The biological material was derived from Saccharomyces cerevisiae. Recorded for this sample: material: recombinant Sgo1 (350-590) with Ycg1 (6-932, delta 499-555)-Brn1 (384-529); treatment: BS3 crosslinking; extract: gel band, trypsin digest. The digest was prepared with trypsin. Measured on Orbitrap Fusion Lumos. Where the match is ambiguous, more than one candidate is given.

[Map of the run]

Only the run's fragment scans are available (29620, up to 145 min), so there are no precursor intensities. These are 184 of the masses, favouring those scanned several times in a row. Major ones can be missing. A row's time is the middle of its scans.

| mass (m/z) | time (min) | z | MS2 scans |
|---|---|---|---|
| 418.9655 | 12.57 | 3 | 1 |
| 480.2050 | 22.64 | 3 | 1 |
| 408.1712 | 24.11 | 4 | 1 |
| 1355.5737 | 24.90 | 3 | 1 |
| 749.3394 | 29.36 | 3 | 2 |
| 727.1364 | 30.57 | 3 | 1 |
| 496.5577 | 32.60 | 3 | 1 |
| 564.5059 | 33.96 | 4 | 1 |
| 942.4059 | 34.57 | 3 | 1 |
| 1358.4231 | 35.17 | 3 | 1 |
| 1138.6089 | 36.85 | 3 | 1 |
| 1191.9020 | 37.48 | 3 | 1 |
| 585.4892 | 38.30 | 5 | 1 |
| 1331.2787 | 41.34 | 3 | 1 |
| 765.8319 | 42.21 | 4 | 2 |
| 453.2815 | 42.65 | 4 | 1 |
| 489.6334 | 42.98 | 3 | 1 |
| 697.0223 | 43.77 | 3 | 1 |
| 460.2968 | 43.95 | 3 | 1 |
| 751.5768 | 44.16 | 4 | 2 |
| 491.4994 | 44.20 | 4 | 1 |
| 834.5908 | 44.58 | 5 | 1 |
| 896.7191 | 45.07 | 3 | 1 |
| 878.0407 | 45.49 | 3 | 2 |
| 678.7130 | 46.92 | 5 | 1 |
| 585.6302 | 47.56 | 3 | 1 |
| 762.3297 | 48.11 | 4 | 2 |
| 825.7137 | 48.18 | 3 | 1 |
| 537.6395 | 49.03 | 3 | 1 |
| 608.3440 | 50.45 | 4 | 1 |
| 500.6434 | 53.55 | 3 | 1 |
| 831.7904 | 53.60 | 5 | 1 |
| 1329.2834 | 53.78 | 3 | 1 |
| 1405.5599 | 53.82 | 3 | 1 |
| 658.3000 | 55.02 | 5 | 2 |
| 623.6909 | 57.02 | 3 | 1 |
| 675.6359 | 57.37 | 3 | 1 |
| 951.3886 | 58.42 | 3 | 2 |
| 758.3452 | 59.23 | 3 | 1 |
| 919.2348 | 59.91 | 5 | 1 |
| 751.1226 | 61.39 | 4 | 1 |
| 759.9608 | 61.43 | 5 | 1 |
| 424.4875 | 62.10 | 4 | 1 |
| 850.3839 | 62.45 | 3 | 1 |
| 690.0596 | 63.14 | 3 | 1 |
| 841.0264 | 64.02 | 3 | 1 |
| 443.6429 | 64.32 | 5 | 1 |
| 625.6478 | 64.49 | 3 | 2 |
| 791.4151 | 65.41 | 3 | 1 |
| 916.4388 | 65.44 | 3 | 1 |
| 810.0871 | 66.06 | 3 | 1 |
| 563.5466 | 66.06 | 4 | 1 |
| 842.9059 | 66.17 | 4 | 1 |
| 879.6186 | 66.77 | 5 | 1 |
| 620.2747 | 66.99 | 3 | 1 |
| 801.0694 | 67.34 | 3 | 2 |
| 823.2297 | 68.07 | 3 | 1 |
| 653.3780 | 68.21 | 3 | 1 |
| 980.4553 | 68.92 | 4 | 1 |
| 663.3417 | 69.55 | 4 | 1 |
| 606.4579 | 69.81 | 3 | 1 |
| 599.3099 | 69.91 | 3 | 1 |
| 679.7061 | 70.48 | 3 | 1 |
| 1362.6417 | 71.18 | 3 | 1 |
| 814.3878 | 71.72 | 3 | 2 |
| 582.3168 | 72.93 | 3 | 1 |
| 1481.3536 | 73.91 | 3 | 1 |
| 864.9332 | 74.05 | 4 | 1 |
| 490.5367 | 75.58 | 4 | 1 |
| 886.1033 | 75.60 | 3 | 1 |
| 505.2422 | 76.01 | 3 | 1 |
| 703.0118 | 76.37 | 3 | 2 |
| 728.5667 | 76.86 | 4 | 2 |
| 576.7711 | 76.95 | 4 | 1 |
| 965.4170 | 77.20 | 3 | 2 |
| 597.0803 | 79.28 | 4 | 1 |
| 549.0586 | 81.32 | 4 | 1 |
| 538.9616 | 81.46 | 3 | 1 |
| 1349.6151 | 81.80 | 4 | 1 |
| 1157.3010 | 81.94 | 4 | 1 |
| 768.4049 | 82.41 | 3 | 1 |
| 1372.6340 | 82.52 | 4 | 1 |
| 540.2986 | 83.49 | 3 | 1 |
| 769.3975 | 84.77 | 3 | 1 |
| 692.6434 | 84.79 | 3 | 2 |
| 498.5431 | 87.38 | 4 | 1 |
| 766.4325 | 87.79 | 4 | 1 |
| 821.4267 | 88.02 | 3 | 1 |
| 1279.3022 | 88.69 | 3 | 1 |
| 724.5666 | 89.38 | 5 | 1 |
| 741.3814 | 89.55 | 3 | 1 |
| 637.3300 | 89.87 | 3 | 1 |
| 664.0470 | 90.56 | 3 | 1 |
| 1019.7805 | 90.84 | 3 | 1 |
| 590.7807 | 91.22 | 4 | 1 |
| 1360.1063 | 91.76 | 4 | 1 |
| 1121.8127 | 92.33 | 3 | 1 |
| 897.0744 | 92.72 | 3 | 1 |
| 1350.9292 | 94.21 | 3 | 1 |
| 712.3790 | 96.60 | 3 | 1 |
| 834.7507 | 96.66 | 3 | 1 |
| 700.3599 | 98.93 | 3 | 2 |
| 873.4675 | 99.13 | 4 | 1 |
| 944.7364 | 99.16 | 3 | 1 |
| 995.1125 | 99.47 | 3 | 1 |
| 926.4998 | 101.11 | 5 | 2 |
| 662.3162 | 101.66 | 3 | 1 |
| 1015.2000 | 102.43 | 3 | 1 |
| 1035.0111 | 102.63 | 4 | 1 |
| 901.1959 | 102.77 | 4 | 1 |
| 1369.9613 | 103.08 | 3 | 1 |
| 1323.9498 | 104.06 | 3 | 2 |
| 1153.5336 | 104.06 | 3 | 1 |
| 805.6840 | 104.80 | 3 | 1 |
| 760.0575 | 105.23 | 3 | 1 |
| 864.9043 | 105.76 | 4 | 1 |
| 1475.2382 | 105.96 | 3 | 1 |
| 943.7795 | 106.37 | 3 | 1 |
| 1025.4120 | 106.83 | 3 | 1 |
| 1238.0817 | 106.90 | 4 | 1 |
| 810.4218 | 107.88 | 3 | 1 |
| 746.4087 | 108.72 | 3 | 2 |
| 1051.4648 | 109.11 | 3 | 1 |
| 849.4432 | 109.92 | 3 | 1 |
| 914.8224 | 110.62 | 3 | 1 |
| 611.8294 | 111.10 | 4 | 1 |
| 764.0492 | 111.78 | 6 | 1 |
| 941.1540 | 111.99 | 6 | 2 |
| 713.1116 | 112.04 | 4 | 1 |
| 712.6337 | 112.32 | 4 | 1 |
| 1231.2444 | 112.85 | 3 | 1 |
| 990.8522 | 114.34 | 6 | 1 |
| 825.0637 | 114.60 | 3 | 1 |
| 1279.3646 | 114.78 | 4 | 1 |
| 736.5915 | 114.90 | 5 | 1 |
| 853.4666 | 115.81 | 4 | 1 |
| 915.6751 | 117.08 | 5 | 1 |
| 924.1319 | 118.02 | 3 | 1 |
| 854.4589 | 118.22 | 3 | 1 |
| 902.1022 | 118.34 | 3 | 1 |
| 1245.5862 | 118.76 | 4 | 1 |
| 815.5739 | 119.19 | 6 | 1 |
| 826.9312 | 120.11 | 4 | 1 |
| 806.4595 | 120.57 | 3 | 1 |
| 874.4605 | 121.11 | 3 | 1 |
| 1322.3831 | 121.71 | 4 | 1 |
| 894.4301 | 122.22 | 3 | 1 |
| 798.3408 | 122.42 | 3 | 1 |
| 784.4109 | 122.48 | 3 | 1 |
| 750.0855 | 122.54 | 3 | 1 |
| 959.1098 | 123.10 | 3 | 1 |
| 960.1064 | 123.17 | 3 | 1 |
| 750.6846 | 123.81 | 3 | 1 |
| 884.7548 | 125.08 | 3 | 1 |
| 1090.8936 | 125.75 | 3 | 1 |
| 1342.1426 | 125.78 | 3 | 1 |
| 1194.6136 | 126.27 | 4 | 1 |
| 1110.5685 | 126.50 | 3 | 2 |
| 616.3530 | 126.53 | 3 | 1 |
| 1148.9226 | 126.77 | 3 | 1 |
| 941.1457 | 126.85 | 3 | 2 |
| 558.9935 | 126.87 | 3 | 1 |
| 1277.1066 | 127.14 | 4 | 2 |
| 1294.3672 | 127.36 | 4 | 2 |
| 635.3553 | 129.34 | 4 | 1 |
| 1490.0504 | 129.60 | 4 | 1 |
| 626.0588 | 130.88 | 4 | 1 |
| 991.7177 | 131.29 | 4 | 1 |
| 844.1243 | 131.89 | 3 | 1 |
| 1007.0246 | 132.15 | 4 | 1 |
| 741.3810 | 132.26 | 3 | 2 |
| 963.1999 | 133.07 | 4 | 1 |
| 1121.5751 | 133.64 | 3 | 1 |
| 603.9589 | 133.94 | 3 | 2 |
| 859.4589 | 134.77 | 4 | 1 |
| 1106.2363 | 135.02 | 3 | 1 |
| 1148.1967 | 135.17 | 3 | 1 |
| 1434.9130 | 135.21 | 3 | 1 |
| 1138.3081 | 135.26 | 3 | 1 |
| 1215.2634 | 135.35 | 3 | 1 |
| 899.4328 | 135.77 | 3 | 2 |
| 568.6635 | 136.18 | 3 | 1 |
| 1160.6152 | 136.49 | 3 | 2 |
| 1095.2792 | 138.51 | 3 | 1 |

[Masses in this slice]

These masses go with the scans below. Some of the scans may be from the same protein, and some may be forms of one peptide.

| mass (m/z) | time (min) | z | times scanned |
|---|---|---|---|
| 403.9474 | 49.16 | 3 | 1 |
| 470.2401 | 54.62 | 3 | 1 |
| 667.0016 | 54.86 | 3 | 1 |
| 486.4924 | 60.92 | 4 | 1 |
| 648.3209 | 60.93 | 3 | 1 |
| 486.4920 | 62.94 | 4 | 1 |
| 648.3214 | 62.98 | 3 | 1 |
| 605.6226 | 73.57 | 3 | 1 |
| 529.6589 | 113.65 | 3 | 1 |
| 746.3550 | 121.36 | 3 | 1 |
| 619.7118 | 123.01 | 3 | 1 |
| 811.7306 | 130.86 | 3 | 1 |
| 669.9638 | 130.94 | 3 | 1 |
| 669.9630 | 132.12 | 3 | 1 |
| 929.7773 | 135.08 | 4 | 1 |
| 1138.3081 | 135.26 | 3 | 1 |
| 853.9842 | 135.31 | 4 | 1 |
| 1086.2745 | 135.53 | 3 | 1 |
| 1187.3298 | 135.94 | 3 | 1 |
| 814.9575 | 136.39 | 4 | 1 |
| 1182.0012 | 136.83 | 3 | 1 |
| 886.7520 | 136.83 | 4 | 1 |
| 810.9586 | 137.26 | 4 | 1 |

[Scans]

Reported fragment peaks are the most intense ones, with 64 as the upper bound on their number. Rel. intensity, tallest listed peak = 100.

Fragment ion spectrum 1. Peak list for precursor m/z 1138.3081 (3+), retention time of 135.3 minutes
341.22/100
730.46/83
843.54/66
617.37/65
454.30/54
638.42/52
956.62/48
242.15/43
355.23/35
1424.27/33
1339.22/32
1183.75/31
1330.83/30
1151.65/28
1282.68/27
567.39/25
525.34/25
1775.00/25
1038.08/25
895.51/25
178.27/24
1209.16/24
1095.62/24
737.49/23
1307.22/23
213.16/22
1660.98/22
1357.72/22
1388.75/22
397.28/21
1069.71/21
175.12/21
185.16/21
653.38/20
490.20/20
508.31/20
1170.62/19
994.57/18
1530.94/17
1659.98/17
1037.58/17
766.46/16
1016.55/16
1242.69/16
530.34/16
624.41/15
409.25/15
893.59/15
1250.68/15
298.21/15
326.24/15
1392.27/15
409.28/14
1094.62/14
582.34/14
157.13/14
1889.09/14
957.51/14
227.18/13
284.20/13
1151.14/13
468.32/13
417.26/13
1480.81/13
Leading candidate: VLQLLAVIM[Oxidation]DNIGEIDESLFNLLILSLNKR
Probability correct: 99%
Source protein: Condensin complex subunit 3 (YCG1, Q06680)
Fragment annotation: 175.12 y1+, 185.16 a2+, 213.16 b2+, 227.18 LL internal, 242.15 LQ internal, 284.20 LAV internal, 298.21 LLA internal, 341.22 b3+, 355.23 LQL internal, 397.28 LLAV internal, 417.26 y3+, 454.30 b4+, 468.32 LQLL internal, 490.20 IM[Oxidation]DN internal, 530.34 y4+, 567.39 b5+, 617.37 y5+, 638.42 b6+, 730.46 y6+, 737.49 b7+, 843.54 y7+, 956.62 y8+, 1037.58 y18++, 1038.08 y18++ isotope, 1069.71 y9+, 1094.62 b10-H2O+, 1151.14 y20++, 1151.65 y20++ isotope, 1183.75 y10+, 1330.83 y11+, 1530.94 y13+, 1659.98 y14+, 1660.98 y14+ isotope, 1775.00 y15+

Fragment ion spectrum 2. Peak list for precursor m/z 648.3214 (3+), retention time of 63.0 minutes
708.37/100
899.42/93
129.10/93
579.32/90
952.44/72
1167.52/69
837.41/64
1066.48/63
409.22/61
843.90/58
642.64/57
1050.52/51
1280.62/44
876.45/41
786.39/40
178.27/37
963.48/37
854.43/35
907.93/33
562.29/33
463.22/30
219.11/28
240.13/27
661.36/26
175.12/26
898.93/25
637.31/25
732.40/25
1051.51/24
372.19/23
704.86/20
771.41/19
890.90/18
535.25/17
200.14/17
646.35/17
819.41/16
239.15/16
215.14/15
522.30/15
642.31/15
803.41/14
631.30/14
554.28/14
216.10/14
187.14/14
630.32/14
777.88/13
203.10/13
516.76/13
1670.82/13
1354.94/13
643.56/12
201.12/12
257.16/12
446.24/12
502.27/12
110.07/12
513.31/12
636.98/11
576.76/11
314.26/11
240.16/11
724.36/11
Leading candidate: KQN[Deamidated]YKLTNDEEGIFSR
Probability correct: 99%
Source protein: Condensin complex subunit 3 (YCG1, Q06680)
Fragment annotation: 175.12 y1+, 187.14 LT-CO internal, 215.14 LT internal, 216.10 TN internal, 239.15 b2-H2O+, 240.13 b2-NH3+, 257.16 b2+, 372.19 b3+, 409.22 y3+, 522.30 y4+, 535.25 b4+, 562.29 y5-NH3+, 579.32 y5+, 642.31 p-H2O+++, 642.64 p-NH3+++, 704.86 y12++, 708.37 y6+, 777.88 y13-NH3++, 786.39 y13++, 837.41 y7+, 843.90 y14++, 898.93 y15-H2O++, 899.42 y15-NH3++, 907.93 y15++, 952.44 y8+, 1066.48 y9+, 1167.52 y10+, 1280.62 y11+

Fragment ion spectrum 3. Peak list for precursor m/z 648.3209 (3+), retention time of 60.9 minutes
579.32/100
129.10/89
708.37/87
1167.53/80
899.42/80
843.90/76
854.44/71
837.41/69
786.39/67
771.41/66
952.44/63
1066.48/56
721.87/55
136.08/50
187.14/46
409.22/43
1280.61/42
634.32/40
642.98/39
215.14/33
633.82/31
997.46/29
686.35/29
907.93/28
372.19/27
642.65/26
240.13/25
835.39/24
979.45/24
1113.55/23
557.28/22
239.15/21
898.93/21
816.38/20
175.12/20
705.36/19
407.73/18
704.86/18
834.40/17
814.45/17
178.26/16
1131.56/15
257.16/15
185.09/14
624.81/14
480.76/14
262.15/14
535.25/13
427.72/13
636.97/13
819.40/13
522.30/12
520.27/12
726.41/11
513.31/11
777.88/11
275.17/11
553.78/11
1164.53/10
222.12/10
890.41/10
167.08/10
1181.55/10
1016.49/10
Same precursor as scan 2, but 2 min earlier. Shared peaks include scan 2's y8+, y9+, y10+, y11+, y12++, y13++, y14++ and y15++.
Leading candidate: KQN[Deamidated]YKLTNDEEGIFSR
Probability correct: 99%
Source protein: Condensin complex subunit 3 (YCG1, Q06680)
Fragment annotation: 136.08 Y immonium, 175.12 y1+, 187.14 LT-CO internal, 215.14 LT internal, 239.15 b2-H2O+, 240.13 b2-NH3+, 257.16 b2+, 262.15 y2+, 372.19 b3+, 409.22 y3+, 520.27 N[Deamidated]YKL internal, 522.30 y4+, 535.25 b4+, 553.78 b9++, 579.32 y5+, 642.65 p-NH3+++, 642.98 p-NH3+++ isotope, 704.86 y12++, 705.36 y12++ isotope, 708.37 y6+, 777.88 y13-NH3++, 786.39 y13++, 819.40 y7-H2O+, 835.39 y14-NH3++, 837.41 y7+, 843.90 y14++, 898.93 y15-H2O++, 899.42 y15-NH3++, 907.93 y15++, 952.44 y8+, 1066.48 y9+, 1167.53 y10+, 1280.61 y11+

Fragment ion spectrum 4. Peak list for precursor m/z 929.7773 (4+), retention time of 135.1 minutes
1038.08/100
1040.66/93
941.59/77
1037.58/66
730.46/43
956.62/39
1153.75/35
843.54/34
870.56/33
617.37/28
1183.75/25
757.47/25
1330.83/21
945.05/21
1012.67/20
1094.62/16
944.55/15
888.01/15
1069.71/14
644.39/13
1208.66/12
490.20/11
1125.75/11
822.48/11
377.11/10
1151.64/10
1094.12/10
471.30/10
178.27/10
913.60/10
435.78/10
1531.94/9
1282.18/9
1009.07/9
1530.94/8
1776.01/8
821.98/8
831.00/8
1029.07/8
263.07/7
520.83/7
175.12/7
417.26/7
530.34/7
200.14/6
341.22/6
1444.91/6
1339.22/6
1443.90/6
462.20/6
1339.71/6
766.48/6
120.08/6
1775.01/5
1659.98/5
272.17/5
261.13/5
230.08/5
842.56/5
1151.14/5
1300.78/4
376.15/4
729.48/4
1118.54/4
Against scan 1, the neutral mass is about 303.18 Da heavier. Shared peaks include that scan's y9+, y10+, y11+, y13+, y14+, y15+, y18++ and y20++. Moved by the same mass: scan 1's b3+ to 644.39 (b5+ here), b4+ to 757.47 (b6+ here), b5+ to 870.56 (b7+ here), b6+ to 941.59 (b8+ here), b7+ to 1040.66 (b9+ here).
Leading candidate: FRVLQLLAVIM[Oxidation]DNIGEIDESLFNLLILSLNKR
Probability correct: 99%
Source protein: Condensin complex subunit 3 (YCG1, Q06680)
Fragment annotation: 120.08 F immonium, 175.12 y1+, 230.08 DN internal, 261.13 IM[Oxidation] internal, 263.07 M[Oxidation]D internal, 341.22 VLQ internal, 376.15 IM[Oxidation]D internal, 377.11 M[Oxidation]DN internal, 417.26 y3+, 435.78 b7++, 471.30 b8++, 490.20 IM[Oxidation]DN internal, 520.83 b9++, 530.34 y4+, 617.37 y5+, 644.39 b5+, 729.48 a6+, 730.46 y6+, 757.47 b6+, 821.98 b14++, 822.48 b14++ isotope, 842.56 a7+, 843.54 y7+, 870.56 b7+, 888.01 y15++, 913.60 a8+, 941.59 b8+, 944.55 y16++, 945.05 y16++ isotope, 956.62 y8+, 1009.07 y17++, 1012.67 a9+, 1037.58 y18++, 1038.08 y18++ isotope, 1040.66 b9+, 1069.71 y9+, 1094.12 y19++, 1094.62 y19++ isotope, 1125.75 a10+, 1151.14 y20++, 1151.64 y20++ isotope, 1153.75 b10+, 1183.75 y10+, 1208.66 y21++, 1282.18 y22++, 1300.78 b11+, 1330.83 y11+, 1443.90 y12+, 1444.91 y12+ isotope, 1530.94 y13+, 1531.94 y13+ isotope, 1659.98 y14+, 1775.01 y15+, 1776.01 y31-H2O++

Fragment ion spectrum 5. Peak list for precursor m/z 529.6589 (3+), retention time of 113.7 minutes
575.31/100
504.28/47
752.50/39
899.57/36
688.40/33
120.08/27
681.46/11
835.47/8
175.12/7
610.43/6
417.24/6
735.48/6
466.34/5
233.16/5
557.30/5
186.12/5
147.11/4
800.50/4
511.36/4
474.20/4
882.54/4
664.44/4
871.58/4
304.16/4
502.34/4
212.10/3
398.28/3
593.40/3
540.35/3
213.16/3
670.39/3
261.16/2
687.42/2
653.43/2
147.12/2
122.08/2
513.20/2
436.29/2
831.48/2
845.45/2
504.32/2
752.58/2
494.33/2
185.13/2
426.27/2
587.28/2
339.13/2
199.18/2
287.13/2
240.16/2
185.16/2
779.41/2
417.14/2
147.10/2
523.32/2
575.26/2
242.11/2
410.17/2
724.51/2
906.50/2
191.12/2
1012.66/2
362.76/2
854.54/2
Leading candidate: IVK[Carbamidomethyl]LVAAFIASLER
Probability correct: 90%
Source protein: Condensin complex subunit 3 (YCG1, Q06680)
Fragment annotation: 120.08 F immonium, 175.12 y1+, 185.13 IA internal, 185.16 a2+, 213.16 b2+, 233.16 FI-CO internal, 261.16 FI internal, 287.13 y2-NH3+, 304.16 y2+, 398.28 b3+, 417.24 y3+, 494.33 b4-NH3+, 504.28 y4+, 511.36 b4+, 557.30 y5-H2O+, 575.31 y5+, 593.40 b5-NH3+, 610.43 b5+, 664.44 b6-NH3+, 670.39 y6-H2O+, 681.46 b6+, 688.40 y6+, 735.48 b7-NH3+, 752.50 b7+, 835.47 y7+, 871.58 a8+, 882.54 b8-NH3+, 899.57 b8+, 906.50 y8+, 1012.66 b9+

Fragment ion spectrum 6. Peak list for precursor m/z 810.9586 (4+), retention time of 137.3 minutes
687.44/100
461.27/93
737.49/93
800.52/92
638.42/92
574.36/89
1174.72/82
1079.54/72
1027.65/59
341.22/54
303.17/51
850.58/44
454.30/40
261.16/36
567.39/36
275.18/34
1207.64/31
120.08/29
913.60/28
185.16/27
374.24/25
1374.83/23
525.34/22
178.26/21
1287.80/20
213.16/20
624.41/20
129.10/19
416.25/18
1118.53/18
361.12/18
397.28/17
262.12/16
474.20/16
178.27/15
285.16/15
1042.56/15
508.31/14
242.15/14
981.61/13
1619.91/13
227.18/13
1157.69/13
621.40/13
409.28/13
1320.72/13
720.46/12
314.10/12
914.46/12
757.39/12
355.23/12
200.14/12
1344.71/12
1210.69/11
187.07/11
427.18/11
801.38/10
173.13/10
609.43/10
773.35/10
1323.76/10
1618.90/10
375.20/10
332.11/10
Against scan 1, the neutral mass is about 172.10 Da lighter. Shared peaks include that scan's b2+, b3+, b4+, b5+, b6+ and b7+.
Leading candidate: VLQLLAVIMDNIGEIDESLFNLLILSLNK
Probability correct: 99%
Source protein: Condensin complex subunit 3 (YCG1, Q06680)
Fragment annotation: 120.08 F immonium, 129.10 y1-H2O+, 185.16 a2+, 187.07 GE internal, 213.16 b2+, 227.18 LL internal, 242.15 LQ internal, 261.16 y2+, 262.12 FN internal, 314.10 DES-H2O internal, 332.11 DES internal, 341.22 b3+, 355.23 LQL internal, 361.12 MDN internal, 374.24 y3+, 375.20 LFN internal, 397.28 LLAV internal, 454.30 b4+, 461.27 y4+, 474.20 IMDN internal, 567.39 b5+, 574.36 y5+, 621.40 b6-NH3+, 638.42 b6+, 687.44 y6+, 720.46 b7-NH3+, 737.49 b7+, 800.52 y7+, 850.58 b8+, 913.60 y8+, 981.61 b9+, 1027.65 y9+, 1157.69 y10-NH3+, 1174.72 y10+, 1210.69 b11+, 1287.80 y11+, 1323.76 b12+, 1374.83 y12+, 1618.90 y14+, 1619.91 y14+ isotope

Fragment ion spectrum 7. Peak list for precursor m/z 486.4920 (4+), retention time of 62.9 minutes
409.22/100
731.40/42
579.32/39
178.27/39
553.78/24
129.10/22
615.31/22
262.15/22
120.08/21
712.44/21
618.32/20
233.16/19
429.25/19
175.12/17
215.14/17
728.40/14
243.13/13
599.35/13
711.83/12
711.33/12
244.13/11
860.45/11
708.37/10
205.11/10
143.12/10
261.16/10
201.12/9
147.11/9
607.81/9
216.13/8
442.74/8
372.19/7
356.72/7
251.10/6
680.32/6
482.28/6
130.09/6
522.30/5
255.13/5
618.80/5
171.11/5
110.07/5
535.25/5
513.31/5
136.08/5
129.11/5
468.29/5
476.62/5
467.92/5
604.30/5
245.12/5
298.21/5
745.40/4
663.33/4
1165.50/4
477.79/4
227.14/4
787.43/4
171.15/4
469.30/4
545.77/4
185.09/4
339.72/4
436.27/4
Same neutral mass as scan 3, at another charge, but 2 min later. The peaks in common include scan 3's b4+, b9++, y1+, y2+, y3+, y4+, y5+ and y6+.
Leading candidate: KQN[Deamidated]YKLTNDEEGIFSR
Probability correct: 60%
Also possible: KQ[Deamidated]NYKLTNDEEGIFSR 40%
The fragments leave the site open.
Source protein: Condensin complex subunit 3 (YCG1, Q06680)
Fragment annotation (best match): 120.08 b2-H2O++, 136.08 Y immonium, 175.12 y1+, 205.11 y3++, 245.12 y2-NH3+, 262.15 y2+, 372.19 b3+, 409.22 y3+, 522.30 y4+, 535.25 b4+, 553.78 b9++, 579.32 y5+, 708.37 y6+, 711.33 b12++, 711.83 b12++ isotope, 860.45 b7-NH3+

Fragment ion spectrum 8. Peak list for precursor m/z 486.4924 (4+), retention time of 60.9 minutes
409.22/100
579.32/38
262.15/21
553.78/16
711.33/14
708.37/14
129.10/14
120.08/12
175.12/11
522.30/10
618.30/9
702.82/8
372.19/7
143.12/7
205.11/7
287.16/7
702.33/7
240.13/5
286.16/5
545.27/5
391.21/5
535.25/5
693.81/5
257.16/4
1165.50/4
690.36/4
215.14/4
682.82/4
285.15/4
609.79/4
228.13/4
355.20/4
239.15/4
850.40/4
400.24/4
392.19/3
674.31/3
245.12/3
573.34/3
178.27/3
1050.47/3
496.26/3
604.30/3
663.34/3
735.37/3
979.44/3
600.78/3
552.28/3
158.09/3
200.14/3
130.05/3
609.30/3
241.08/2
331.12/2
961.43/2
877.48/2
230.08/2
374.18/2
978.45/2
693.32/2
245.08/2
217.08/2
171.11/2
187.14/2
The same neutral mass as scan 3, at another charge and at about the same time. The peaks in common include scan 3's b4+, b9++, y1+, y2+, y3+, y4+, y5+ and y6+.
Leading candidate: KQN[Deamidated]YKLTNDEEGIFSR
Probability correct: 98%
Source protein: Condensin complex subunit 3 (YCG1, Q06680)
Fragment annotation: 120.08 b2-H2O++, 143.12 GI-CO internal, 158.09 y1-NH3+, 171.11 GI internal, 175.12 y1+, 187.14 LT-CO internal, 205.11 y3++, 215.14 LT internal, 217.08 DE-CO internal, 230.08 ND internal, 239.15 b2-H2O+, 240.13 b2-NH3+, 245.08 DE internal, 245.12 y2-NH3+, 257.16 b2+, 262.15 y2+, 331.12 TND internal, 372.19 b3+, 391.21 y3-H2O+, 392.19 y3-NH3+, 409.22 y3+, 496.26 b8++, 522.30 y4+, 535.25 b4+, 545.27 b9-NH3++, 553.78 b9++, 579.32 y5+, 609.30 b10-H2O++, 609.79 b10-NH3++, 618.30 b10++, 663.34 b5+, 682.82 b11++, 690.36 y6-H2O+, 702.33 b12-H2O++, 702.82 b12-NH3++, 708.37 y6+, 711.33 b12++, 877.48 b7+

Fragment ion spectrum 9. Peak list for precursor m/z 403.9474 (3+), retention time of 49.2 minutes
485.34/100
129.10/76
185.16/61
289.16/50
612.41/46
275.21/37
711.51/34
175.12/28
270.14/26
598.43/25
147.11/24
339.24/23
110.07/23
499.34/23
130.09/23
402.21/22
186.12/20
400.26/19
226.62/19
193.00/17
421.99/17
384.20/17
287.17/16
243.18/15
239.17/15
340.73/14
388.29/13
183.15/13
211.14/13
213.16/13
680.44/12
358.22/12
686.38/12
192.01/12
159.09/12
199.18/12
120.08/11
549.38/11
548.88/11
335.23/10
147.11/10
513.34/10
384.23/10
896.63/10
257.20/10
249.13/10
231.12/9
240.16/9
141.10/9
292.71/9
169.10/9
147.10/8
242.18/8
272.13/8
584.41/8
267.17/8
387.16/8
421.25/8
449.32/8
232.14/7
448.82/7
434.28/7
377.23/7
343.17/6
Leading candidate: LVTK[Carbamidomethyl]ILPLKK
Probability correct: 90%
Source protein: Condensin complex subunit 3 (YCG1, Q06680)
Fragment annotation: 129.10 y1-H2O+, 130.09 y1-NH3+, 147.11 y1+, 185.16 a2+, 213.16 b2+, 243.18 y4++, 257.20 y2-H2O+, 275.21 y2+, 339.24 PLK internal, 388.29 y3+, 400.26 TK[Carbamidomethyl]I internal, 448.82 y7++, 449.32 y7++ isotope, 485.34 y4+, 499.34 y8++, 513.34 TK[Carbamidomethyl]IL internal, 548.88 y9++, 549.38 y9++ isotope, 584.41 a5+, 598.43 y5+, 612.41 b5+, 711.51 y6+, 896.63 y7+

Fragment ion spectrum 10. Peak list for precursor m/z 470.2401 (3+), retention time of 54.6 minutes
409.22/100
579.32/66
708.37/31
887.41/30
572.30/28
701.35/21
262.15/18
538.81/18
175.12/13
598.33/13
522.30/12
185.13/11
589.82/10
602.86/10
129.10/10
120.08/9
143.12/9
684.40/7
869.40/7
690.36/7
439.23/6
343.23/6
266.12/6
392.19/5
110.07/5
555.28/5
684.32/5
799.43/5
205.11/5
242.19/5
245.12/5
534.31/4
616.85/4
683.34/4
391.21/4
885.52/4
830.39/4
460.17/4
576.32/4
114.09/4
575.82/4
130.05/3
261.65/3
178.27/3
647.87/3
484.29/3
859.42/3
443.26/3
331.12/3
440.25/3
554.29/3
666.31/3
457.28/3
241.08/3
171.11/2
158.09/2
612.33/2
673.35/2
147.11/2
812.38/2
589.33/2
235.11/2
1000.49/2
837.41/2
Against scan 8, the neutral mass is about 534.24 Da lighter. Shared peaks include that scan's y1+, y2+, y3+, y3++, y4+, y5+ and y6+. Moved by the same mass: that scan's b7+ to 343.23 (b3+ here).
Leading candidate: KLTNDEEGIFSR
Probability correct: 99%
Source protein: Condensin complex subunit 3 (YCG1, Q06680)
Fragment annotation: 120.08 F immonium, 143.12 GI-CO internal, 158.09 y1-NH3+, 171.11 GI internal, 175.12 y1+, 205.11 y3++, 235.11 FS internal, 242.19 b2+, 245.12 y2-NH3+, 261.65 y4++, 262.15 y2+, 331.12 TND internal, 343.23 b3+, 391.21 y3-H2O+, 392.19 y3-NH3+, 409.22 y3+, 440.25 b4-NH3+, 457.28 b4+, 460.17 TNDE internal, 522.30 y4+, 554.29 b5-H2O+, 555.28 b5-NH3+, 572.30 b5+, 579.32 y5+, 673.35 a6+, 683.34 b6-H2O+, 684.32 b6-NH3+, 690.36 y6-H2O+, 701.35 b6+, 708.37 y6+, 812.38 b7-H2O+, 830.39 b7+, 837.41 y7+, 859.42 a8+, 869.40 b8-H2O+, 887.41 b8+, 1000.49 b9+

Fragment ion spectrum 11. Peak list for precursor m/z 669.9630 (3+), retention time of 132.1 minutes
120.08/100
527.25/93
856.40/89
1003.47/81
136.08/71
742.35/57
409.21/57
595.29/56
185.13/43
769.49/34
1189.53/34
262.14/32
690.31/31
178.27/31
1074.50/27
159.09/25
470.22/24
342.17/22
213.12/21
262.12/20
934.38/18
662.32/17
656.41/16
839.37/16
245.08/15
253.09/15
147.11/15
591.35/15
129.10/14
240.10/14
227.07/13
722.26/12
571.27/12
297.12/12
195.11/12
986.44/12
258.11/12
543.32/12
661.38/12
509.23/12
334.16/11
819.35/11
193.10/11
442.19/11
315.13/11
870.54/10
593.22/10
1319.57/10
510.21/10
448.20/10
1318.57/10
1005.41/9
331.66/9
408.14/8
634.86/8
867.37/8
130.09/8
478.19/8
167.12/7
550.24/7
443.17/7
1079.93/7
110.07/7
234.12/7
Leading candidate: [Acetyl]-AVEQGYEDAFNFWFDK
Probability correct: 80%
Source protein: Condensin complex subunit 3 (YCG1, Q06680), if the peptide is right
Fragment annotation: 120.08 F immonium, 129.10 y1-H2O+, 130.09 y1-NH3+, 136.08 Y immonium, 147.11 y1+, 159.09 W immonium, 185.13 a2+, 195.11 b2-H2O+, 213.12 b2+, 227.07 ED-H2O internal, 234.12 FN-CO internal, 240.10 EQ-H2O internal, 245.08 ED internal, 258.11 EQ internal, 262.12 FN internal, 262.14 y2+, 297.12 EQG-H2O internal, 315.13 EQG internal, 334.16 FW internal, 342.17 b3+, 408.14 YED internal, 409.21 y3+, 448.20 NFW internal, 470.22 b4+, 478.19 EQGY internal, 509.23 b5-H2O+, 510.21 b5-NH3+, 527.25 b5+, 595.29 y4+, 662.32 a6+, 690.31 b6+, 742.35 y5+, 819.35 b7+, 839.37 y6-NH3+, 856.40 y6+, 934.38 b8+, 986.44 y7-NH3+, 1003.47 y7+, 1005.41 b9+, 1074.50 y8+, 1189.53 y9+, 1318.57 y10+, 1319.57 y10+ isotope

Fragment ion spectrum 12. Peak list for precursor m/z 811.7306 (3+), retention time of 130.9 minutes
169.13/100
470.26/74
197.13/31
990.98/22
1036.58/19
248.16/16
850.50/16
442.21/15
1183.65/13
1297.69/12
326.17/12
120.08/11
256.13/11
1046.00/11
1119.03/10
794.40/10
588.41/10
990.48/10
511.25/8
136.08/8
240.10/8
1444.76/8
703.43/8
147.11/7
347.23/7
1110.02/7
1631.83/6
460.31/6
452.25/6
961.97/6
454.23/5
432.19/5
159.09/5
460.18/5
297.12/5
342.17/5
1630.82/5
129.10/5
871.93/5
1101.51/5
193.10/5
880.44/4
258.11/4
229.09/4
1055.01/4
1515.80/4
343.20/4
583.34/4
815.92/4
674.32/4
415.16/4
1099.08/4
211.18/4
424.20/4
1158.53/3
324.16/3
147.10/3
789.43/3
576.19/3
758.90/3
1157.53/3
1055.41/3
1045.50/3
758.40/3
Leading candidate: [Delta:H(2)C(2)]-AVEQGYEDAFNFWFDKLVTK
Probability correct: 85%
Source protein: Condensin complex subunit 3 (YCG1, Q06680)
Fragment annotation: 120.08 F immonium, 129.10 y1-H2O+, 136.08 Y immonium, 147.11 y1+, 159.09 W immonium, 169.13 a2+, 197.13 b2+, 240.10 EQ-H2O internal, 248.16 y2+, 258.11 EQ internal, 326.17 b3+, 347.23 y3+, 454.23 b4+, 460.31 y4+, 511.25 b5+, 588.41 y5+, 674.32 b6+, 703.43 y6+, 758.40 y12++, 758.90 y12++ isotope, 815.92 y13++, 850.50 y7+, 880.44 y14++, 961.97 y15++, 990.48 y16++, 990.98 y16++ isotope, 1036.58 y8+, 1045.50 y17-H2O++, 1046.00 y17-NH3++, 1110.02 y18-H2O++, 1119.03 y18++, 1183.65 y9+, 1297.69 y10+, 1444.76 y11+, 1515.80 y12+, 1630.82 y13+, 1631.83 y13+ isotope

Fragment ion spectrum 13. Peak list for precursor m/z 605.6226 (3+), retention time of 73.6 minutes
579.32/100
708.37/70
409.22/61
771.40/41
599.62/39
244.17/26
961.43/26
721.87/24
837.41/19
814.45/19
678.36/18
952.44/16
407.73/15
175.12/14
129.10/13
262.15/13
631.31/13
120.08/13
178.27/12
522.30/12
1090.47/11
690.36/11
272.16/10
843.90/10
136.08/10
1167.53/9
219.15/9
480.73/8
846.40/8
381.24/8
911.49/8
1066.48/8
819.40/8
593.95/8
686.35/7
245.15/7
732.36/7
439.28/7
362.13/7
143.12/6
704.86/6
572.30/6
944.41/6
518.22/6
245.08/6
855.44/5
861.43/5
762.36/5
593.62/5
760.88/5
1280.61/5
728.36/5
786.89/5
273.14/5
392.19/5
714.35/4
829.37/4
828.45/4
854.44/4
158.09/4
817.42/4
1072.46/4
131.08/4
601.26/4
Against scan 8, the neutral mass is about 128.09 Da lighter. The peaks in common include scan 8's y1+, y2+, y3+, y4+, y5+ and y6+.
Leading candidate: QN[Deamidated]YKLTNDEEGIFSR
Probability correct: 95%
Source protein: Condensin complex subunit 3 (YCG1, Q06680)
Fragment annotation: 120.08 F immonium, 136.08 Y immonium, 158.09 y1-NH3+, 175.12 y1+, 245.08 DE internal, 262.15 y2+, 392.19 y3-NH3+, 409.22 y3+, 480.73 b8-H2O++, 518.22 b4-NH3+, 522.30 y4+, 579.32 y5+, 599.62 p-H2O+++, 631.31 b5-NH3+, 690.36 y6-H2O+, 704.86 y12++, 708.37 y6+, 732.36 b6-NH3+, 819.40 y7-H2O+, 837.41 y7+, 843.90 y14++, 846.40 b7-NH3+, 952.44 y8+, 961.43 b8-NH3+, 1066.48 y9+, 1090.47 b9-NH3+, 1167.53 y10+, 1280.61 y11+

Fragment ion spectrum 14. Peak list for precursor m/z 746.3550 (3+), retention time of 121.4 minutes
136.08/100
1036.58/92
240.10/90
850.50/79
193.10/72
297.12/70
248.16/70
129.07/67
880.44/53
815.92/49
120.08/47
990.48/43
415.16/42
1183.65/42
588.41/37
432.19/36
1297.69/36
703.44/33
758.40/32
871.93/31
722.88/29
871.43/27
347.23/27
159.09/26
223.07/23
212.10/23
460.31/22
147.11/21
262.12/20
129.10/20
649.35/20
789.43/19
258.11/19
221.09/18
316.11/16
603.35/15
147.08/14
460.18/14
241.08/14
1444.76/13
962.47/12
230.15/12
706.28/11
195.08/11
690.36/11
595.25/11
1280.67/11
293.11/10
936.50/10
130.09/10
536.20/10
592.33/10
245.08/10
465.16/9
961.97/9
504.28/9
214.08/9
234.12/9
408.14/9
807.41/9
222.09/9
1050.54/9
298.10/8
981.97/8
Against scan 12, the neutral mass is about 196.13 Da lighter. Shared peaks include that scan's y9+, y10+, y11+, y12++, y13++, y14++, y15++ and y16++. Shifted by that mass: that scan's b4+ to 258.11 (b2+ here).
Leading candidate: EQGYEDAFNFWFDKLVTK
Probability correct: 99%
Source protein: Condensin complex subunit 3 (YCG1, Q06680)
Fragment annotation: 120.08 F immonium, 129.10 y1-H2O+, 130.09 y1-NH3+, 136.08 Y immonium, 147.11 y1+, 159.09 W immonium, 193.10 GY-CO internal, 221.09 GY internal, 230.15 y2-H2O+, 234.12 FN-CO internal, 240.10 b2-H2O+, 241.08 b2-NH3+, 245.08 ED internal, 248.16 y2+, 258.11 b2+, 262.12 FN internal, 293.11 YE internal, 297.12 b3-H2O+, 298.10 b3-NH3+, 316.11 EDA internal, 347.23 y3+, 408.14 YED internal, 460.18 b4-H2O+, 460.31 y4+, 465.16 GYED internal, 504.28 FDKL internal, 588.41 y5+, 592.33 y9++, 649.35 y10++, 703.44 y6+, 722.88 y11++, 758.40 y12++, 807.41 y13-NH3++, 815.92 y13++, 850.50 y7+, 871.43 y14-H2O++, 871.93 y14-H2O++ isotope, 880.44 y14++, 961.97 y15++, 962.47 y15++ isotope, 981.97 y16-NH3++, 990.48 y16++, 1036.58 y8+, 1183.65 y9+, 1280.67 y10-NH3+, 1297.69 y10+, 1444.76 y11+

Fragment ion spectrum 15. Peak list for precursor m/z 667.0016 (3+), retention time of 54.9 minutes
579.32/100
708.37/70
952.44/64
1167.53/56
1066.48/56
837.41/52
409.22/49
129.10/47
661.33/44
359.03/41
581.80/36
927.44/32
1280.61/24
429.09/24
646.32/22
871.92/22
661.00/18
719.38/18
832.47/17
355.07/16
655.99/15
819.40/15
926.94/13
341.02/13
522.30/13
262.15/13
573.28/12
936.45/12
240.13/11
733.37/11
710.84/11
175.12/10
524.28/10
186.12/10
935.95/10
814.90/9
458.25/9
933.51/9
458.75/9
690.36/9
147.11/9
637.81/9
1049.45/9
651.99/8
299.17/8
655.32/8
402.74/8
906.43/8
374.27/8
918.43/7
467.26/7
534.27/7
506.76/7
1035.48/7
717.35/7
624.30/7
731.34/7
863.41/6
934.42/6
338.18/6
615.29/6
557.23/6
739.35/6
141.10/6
Compared with scan 2, the neutral mass is about 56.04 Da heavier. Recurring here: that scan's y4+, y5+, y6+, y7+, y8+, y9+, y10+ and y11+. Moved by the same mass, divided by the ion's charge: scan 2's y14++ to 871.92, y15++ to 935.95.
Leading candidate: KQNYK[Carbamidomethyl]LTNDEEGIFSR
Probability correct: 90%
Source protein: Condensin complex subunit 3 (YCG1, Q06680)
Fragment annotation: 175.12 y1+, 240.13 b2-NH3+, 262.15 y2+, 409.22 y3+, 458.25 b7-H2O++, 458.75 b7-NH3++, 467.26 b7++, 522.30 y4+, 524.28 b8++, 534.27 b4+, 573.28 b9-NH3++, 579.32 y5+, 581.80 b9++, 624.30 y15+++, 637.81 b10-NH3++, 646.32 b10++, 661.00 p-H2O+++, 661.33 p-NH3+++, 690.36 y6-H2O+, 708.37 y6+, 710.84 b11++, 719.38 b5+, 733.37 y12++, 739.35 b12++, 814.90 y13++, 819.40 y7-H2O+, 832.47 b6+, 837.41 y7+, 863.41 y14-NH3++, 871.92 y14++, 926.94 y15-H2O++, 927.44 y15-NH3++, 933.51 b7+, 934.42 y8-H2O+, 935.95 y15++, 936.45 y15++ isotope, 952.44 y8+, 1049.45 y9-NH3+, 1066.48 y9+, 1167.53 y10+, 1280.61 y11+

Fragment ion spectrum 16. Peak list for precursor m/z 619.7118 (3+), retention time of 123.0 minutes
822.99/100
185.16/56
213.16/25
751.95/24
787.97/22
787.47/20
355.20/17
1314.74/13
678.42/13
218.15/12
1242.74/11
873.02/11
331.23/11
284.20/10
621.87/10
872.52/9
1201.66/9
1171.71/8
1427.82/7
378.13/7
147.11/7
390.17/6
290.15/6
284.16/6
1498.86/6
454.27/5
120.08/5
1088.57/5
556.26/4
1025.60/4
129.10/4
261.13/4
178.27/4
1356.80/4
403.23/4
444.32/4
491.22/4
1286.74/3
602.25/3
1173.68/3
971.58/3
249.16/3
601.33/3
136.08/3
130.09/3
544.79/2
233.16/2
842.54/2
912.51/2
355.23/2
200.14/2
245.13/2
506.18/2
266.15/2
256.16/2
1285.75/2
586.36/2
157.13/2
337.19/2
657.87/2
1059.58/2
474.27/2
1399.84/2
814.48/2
Leading candidate: LVAAFIASLERELILAK
Probability correct: 99%
Source protein: Condensin complex subunit 3 (YCG1, Q06680)
Fragment annotation: 120.08 F immonium, 129.10 y1-H2O+, 130.09 y1-NH3+, 147.11 y1+, 185.16 a2+, 200.14 y2-H2O+, 213.16 b2+, 218.15 y2+, 284.20 b3+, 290.15 AAF internal, 331.23 y3+, 355.23 b4+, 403.23 AAFI internal, 444.32 y4+, 621.87 y11++, 678.42 y12++, 751.95 y13++, 787.47 y14++, 787.97 y14++ isotope, 814.48 y15-NH3++, 822.99 y15++, 842.54 y7+, 872.52 y16++, 873.02 y16++ isotope, 971.58 y8+, 1242.74 y11+

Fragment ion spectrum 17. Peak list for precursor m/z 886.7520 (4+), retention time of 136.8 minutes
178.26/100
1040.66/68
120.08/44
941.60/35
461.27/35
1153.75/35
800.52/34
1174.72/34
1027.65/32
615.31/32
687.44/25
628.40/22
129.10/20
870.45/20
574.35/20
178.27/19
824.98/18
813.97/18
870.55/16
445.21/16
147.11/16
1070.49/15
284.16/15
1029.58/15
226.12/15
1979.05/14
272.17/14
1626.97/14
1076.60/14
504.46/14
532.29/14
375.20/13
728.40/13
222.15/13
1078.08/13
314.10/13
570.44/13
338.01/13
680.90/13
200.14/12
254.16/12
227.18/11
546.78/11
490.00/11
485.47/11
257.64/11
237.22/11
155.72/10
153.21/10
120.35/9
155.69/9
Compared with scan 6, this peptide measures about 303.17 Da heavier. The peaks in common include that scan's y4+, y5+, y6+, y7+, y9+ and y10+. Moved by the same mass: that scan's b5+ to 870.55 (b7+ here), b6+ to 941.60 (b8+ here), b7+ to 1040.66 (b9+ here), b8+ to 1153.75 (b10+ here).
Leading candidate: FRVLQLLAVIMDNIGEIDESLFNLLILSLNK
Probability correct: 90%
Source protein: Condensin complex subunit 3 (YCG1, Q06680)
Fragment annotation: 120.08 F immonium, 129.10 y1-H2O+, 147.11 y1+, 227.18 LL internal, 375.20 LFN internal, 461.27 y4+, 574.35 y5+, 687.44 y6+, 800.52 y7+, 813.97 b14++, 870.55 b7+, 941.60 b8+, 1027.65 y9+, 1040.66 b9+, 1153.75 b10+, 1174.72 y10+

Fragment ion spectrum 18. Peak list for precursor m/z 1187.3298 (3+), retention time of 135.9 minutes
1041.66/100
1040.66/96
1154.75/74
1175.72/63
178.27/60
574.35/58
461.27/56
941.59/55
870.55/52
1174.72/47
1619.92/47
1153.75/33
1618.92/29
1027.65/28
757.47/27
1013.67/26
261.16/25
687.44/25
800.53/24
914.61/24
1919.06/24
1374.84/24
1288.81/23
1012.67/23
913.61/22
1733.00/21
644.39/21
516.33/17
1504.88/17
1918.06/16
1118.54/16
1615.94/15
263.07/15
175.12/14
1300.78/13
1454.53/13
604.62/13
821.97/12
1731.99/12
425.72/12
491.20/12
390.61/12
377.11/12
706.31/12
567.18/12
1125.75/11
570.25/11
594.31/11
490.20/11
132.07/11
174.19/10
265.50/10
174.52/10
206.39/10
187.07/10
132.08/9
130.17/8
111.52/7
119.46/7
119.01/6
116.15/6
Relative to scan 17, the neutral mass is about 15.99 Da heavier. Shared peaks include scan 17's b9+, b10+, y4+, y5+, y6+, y7+, y9+ and y10+. Shifted by that mass, divided by the ion's charge: that scan's b14++ to 821.97.
Leading candidate: FRVLQLLAVIM[Oxidation]DNIGEIDESLFNLLILSLNK
Probability correct: 99%
Source protein: Condensin complex subunit 3 (YCG1, Q06680)
Fragment annotation: 187.07 GE internal, 261.16 y2+, 263.07 M[Oxidation]D internal, 377.11 M[Oxidation]DN internal, 461.27 y4+, 490.20 IM[Oxidation]DN internal, 516.33 b4+, 574.35 y5+, 644.39 b5+, 687.44 y6+, 757.47 b6+, 800.53 y7+, 821.97 b14++, 870.55 b7+, 913.61 y8+, 914.61 y8+ isotope, 941.59 b8+, 1012.67 a9+, 1013.67 a9+ isotope, 1027.65 y9+, 1040.66 b9+, 1041.66 b9+ isotope, 1125.75 a10+, 1153.75 b10+, 1174.72 y10+, 1175.72 y10+ isotope, 1300.78 b11+, 1374.84 y12+, 1618.92 y14+, 1619.92 y29-H2O++, 1731.99 y15+, 1733.00 y15+ isotope, 1918.06 y17+, 1919.06 y17+ isotope

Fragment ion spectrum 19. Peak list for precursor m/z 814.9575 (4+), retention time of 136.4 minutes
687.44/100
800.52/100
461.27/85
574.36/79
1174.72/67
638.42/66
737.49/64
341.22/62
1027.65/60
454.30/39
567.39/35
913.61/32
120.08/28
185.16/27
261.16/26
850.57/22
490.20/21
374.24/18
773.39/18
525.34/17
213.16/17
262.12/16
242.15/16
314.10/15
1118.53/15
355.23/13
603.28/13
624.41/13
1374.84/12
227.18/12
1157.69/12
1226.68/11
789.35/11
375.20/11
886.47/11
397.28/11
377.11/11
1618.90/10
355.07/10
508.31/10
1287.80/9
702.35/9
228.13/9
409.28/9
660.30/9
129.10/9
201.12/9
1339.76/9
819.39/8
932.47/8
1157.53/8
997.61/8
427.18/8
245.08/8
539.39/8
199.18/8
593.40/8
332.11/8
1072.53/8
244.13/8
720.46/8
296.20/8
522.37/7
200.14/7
Compared with scan 6, the neutral mass is about 16.00 Da heavier. Recurring here: scan 6's y6+, y7+, y8+, y9+, y10+, y11+, y12+ and y14+. Moved by the same mass: scan 6's b9+ to 997.61, b11+ to 1226.68, b12+ to 1339.76.
Leading candidate: VLQLLAVIM[Oxidation]DNIGEIDESLFNLLILSLNK
Probability correct: 99%
Source protein: Condensin complex subunit 3 (YCG1, Q06680)
Fragment annotation: 120.08 F immonium, 129.10 y1-H2O+, 185.16 a2+, 199.18 LL-CO internal, 200.14 NI-CO internal, 201.12 SL internal, 213.16 b2+, 227.18 LL internal, 228.13 NI internal, 242.15 LQ internal, 244.13 y2-NH3+, 245.08 DE internal, 261.16 y2+, 262.12 FN internal, 314.10 DES-H2O internal, 332.11 DES internal, 341.22 b3+, 355.23 LQL internal, 374.24 y3+, 375.20 LFN internal, 377.11 M[Oxidation]DN internal, 397.28 LLAV internal, 454.30 b4+, 461.27 y4+, 490.20 IM[Oxidation]DN internal, 539.39 a5+, 567.39 b5+, 574.36 y5+, 638.42 b6+, 687.44 y6+, 720.46 b7-NH3+, 737.49 b7+, 800.52 y7+, 850.57 b8+, 913.61 y8+, 997.61 b9+, 1027.65 y9+, 1157.69 y10-NH3+, 1174.72 y10+, 1226.68 b11+, 1287.80 y11+, 1339.76 b12+, 1374.84 y12+, 1618.90 y14+

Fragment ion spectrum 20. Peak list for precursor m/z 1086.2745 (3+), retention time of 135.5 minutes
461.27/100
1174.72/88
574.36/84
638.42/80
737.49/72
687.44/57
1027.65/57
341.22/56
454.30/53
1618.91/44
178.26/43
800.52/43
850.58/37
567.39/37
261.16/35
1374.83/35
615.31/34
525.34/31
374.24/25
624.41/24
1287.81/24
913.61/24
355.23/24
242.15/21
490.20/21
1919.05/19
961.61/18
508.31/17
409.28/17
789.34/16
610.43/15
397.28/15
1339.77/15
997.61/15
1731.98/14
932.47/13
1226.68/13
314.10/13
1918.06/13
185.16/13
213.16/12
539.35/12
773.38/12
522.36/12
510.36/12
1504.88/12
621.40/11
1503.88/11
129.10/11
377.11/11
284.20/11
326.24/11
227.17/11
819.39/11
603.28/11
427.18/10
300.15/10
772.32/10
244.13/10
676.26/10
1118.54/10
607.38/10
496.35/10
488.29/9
The same neutral mass as scan 19, at another charge. The peaks in common include scan 19's y6+, y7+, y8+, y9+, y10+, y11+, y12+ and y14+.
Leading candidate: VLQLLAVIM[Oxidation]DNIGEIDESLFNLLILSLNK
Probability correct: 99%
Source protein: Condensin complex subunit 3 (YCG1, Q06680)
Fragment annotation: 129.10 y1-H2O+, 185.16 a2+, 213.16 b2+, 227.17 LL internal, 242.15 LQ internal, 244.13 y2-NH3+, 261.16 y2+, 284.20 LAV internal, 300.15 IGE internal, 341.22 b3+, 355.23 LQL internal, 374.24 y3+, 377.11 M[Oxidation]DN internal, 397.28 LLAV internal, 454.30 b4+, 461.27 y4+, 488.29 LFNL internal, 490.20 IM[Oxidation]DN internal, 567.39 b5+, 574.36 y5+, 610.43 a6+, 621.40 b6-NH3+, 638.42 b6+, 687.44 y6+, 737.49 b7+, 800.52 y7+, 850.58 b8+, 913.61 y8+, 997.61 b9+, 1027.65 y9+, 1174.72 y10+, 1226.68 b11+, 1287.81 y11+, 1339.77 b12+, 1374.83 y12+, 1503.88 y13+, 1504.88 y13+ isotope, 1618.91 y14+, 1731.98 y15+, 1918.06 y17+, 1919.05 y17+ isotope

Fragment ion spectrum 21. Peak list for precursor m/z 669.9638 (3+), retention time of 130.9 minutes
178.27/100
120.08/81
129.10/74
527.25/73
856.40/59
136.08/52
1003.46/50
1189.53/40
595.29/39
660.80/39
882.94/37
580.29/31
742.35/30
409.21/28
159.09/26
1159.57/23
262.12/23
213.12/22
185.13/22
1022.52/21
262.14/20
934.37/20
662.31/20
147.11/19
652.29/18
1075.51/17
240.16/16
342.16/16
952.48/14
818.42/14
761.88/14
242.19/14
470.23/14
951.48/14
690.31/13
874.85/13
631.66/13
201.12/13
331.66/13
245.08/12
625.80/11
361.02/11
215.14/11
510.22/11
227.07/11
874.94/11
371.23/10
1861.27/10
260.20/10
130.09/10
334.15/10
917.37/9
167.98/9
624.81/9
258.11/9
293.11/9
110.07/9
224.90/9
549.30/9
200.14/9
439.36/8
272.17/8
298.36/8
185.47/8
Leading candidate: [Acetyl]-AVEQGYEDAFNFWFDK
Probability correct: 85%
Source protein: Condensin complex subunit 3 (YCG1, Q06680)
Fragment annotation: 120.08 F immonium, 129.10 y1-H2O+, 130.09 y1-NH3+, 136.08 Y immonium, 147.11 y1+, 159.09 W immonium, 185.13 a2+, 213.12 b2+, 227.07 ED-H2O internal, 245.08 ED internal, 258.11 EQ internal, 262.12 FN internal, 262.14 y2+, 293.11 YE internal, 334.15 FW internal, 342.16 b3+, 409.21 y3+, 470.23 b4+, 510.22 b5-NH3+, 527.25 b5+, 595.29 y4+, 662.31 a6+, 690.31 b6+, 742.35 y5+, 856.40 y6+, 934.37 b8+, 1003.46 y7+, 1189.53 y9+

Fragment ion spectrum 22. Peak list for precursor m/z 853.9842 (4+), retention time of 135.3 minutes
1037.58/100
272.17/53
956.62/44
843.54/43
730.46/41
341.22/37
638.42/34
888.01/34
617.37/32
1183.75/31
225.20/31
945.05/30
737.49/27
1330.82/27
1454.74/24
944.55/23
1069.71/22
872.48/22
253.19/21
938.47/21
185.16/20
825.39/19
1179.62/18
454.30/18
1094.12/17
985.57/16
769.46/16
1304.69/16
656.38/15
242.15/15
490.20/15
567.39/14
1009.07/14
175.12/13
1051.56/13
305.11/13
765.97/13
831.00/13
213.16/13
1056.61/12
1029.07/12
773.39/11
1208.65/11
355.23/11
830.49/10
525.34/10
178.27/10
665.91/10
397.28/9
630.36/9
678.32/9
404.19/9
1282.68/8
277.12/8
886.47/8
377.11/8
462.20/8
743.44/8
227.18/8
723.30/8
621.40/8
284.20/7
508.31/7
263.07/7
The same neutral mass as scan 1, at another charge and at about the same time. Shared peaks include that scan's y5+, y6+, y7+, y8+, y9+, y10+, y11+ and y18++.
Leading candidate: VLQLLAVIM[Oxidation]DNIGEIDESLFNLLILSLNKR
Probability correct: 99%
Source protein: Condensin complex subunit 3 (YCG1, Q06680)
Fragment annotation: 175.12 y1+, 185.16 a2+, 213.16 b2+, 227.18 LL internal, 242.15 LQ internal, 263.07 M[Oxidation]D internal, 284.20 LAV internal, 341.22 b3+, 355.23 LQL internal, 377.11 M[Oxidation]DN internal, 397.28 LLAV internal, 454.30 b4+, 490.20 IM[Oxidation]DN internal, 567.39 b5+, 617.37 y5+, 621.40 b6-NH3+, 638.42 b6+, 665.91 y11++, 730.46 y6+, 737.49 b7+, 765.97 y13++, 830.49 y14++, 831.00 y14++ isotope, 843.54 y7+, 888.01 y15++, 944.55 y16++, 945.05 y16++ isotope, 956.62 y8+, 1009.07 y17++, 1029.07 y18-NH3++, 1037.58 y18++, 1069.71 y9+, 1094.12 y19++, 1183.75 y10+, 1208.65 y21++, 1330.82 y11+

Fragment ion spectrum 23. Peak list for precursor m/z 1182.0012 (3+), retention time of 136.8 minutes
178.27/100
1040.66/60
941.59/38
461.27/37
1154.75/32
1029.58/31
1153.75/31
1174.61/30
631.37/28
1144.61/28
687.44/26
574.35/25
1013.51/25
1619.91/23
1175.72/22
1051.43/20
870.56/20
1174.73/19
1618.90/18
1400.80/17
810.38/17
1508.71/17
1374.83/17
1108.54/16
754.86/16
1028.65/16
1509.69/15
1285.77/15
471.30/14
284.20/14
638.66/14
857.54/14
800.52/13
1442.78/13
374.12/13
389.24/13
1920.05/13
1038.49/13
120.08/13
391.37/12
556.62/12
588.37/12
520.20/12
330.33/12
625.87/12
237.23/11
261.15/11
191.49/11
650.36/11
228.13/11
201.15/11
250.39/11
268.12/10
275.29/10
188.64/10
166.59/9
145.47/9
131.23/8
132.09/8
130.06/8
Same neutral mass as scan 17, in a different charge state and at about the same time. Recurring here: scan 17's b7+, b8+, b9+, b10+, y4+, y5+, y6+ and y7+.
Leading candidate: FRVLQLLAVIMDNIGEIDESLFNLLILSLNK
Probability correct: 90%
Source protein: Condensin complex subunit 3 (YCG1, Q06680)
Fragment annotation: 120.08 F immonium, 261.15 y2+, 284.20 LAV internal, 461.27 y4+, 471.30 b8++, 574.35 y5+, 687.44 y6+, 800.52 y7+, 870.56 b7+, 941.59 b8+, 1040.66 b9+, 1153.75 b10+, 1154.75 b10+ isotope, 1374.83 y12+, 1618.90 y14+, 1619.91 y14+ isotope

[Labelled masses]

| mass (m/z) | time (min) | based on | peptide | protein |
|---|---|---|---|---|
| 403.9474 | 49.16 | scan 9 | LVTK[Carbamidomethyl]ILPLKK | YCG1 |
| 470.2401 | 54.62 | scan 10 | KLTNDEEGIFSR | YCG1 |
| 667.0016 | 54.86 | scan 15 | KQNYK[Carbamidomethyl]LTNDEEGIFSR | YCG1 |
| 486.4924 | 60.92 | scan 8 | KQN[Deamidated]YKLTNDEEGIFSR | YCG1 |
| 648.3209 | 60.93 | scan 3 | KQN[Deamidated]YKLTNDEEGIFSR | YCG1 |
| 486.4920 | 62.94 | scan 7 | KQN[Deamidated]YKLTNDEEGIFSR (site uncertain) | YCG1 |
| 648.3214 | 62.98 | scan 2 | KQN[Deamidated]YKLTNDEEGIFSR | YCG1 |
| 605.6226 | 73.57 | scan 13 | QN[Deamidated]YKLTNDEEGIFSR | YCG1 |
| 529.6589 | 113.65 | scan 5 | IVK[Carbamidomethyl]LVAAFIASLER | YCG1 |
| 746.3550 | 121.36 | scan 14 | EQGYEDAFNFWFDKLVTK | YCG1 |
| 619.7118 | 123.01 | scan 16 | LVAAFIASLERELILAK | YCG1 |
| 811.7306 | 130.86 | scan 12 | [Delta:H(2)C(2)]-AVEQGYEDAFNFWFDKLVTK | YCG1 |
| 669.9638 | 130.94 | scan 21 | [Acetyl]-AVEQGYEDAFNFWFDK | YCG1 |
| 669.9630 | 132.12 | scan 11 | [Acetyl]-AVEQGYEDAFNFWFDK (uncertain) | YCG1, if the peptide is right |
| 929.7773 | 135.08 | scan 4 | FRVLQLLAVIM[Oxidation]DNIGEIDESLFNLLILSLNKR | YCG1 |
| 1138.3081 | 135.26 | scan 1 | VLQLLAVIM[Oxidation]DNIGEIDESLFNLLILSLNKR | YCG1 |
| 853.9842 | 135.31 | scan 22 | VLQLLAVIM[Oxidation]DNIGEIDESLFNLLILSLNKR | YCG1 |
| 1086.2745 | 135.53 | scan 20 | VLQLLAVIM[Oxidation]DNIGEIDESLFNLLILSLNK | YCG1 |
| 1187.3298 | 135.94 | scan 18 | FRVLQLLAVIM[Oxidation]DNIGEIDESLFNLLILSLNK | YCG1 |
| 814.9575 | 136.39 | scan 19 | VLQLLAVIM[Oxidation]DNIGEIDESLFNLLILSLNK | YCG1 |
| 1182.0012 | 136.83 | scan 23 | FRVLQLLAVIMDNIGEIDESLFNLLILSLNK | YCG1 |
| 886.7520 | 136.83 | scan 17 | FRVLQLLAVIMDNIGEIDESLFNLLILSLNK | YCG1 |
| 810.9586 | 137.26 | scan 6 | VLQLLAVIMDNIGEIDESLFNLLILSLNK | YCG1 |

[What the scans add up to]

- Scans 1, 2, 3, 4, 5, 6, 7, 8, 9, 10, 12, 13, 14, 15, 16, 17, 18, 19, 20, 21, 22 and 23: 13 peptides of Condensin complex subunit 3 (YCG1, Q06680). These scans cover residues 45-70, 78-113 and 135-166 of its 1035 residues. Scan 11 may belong here too.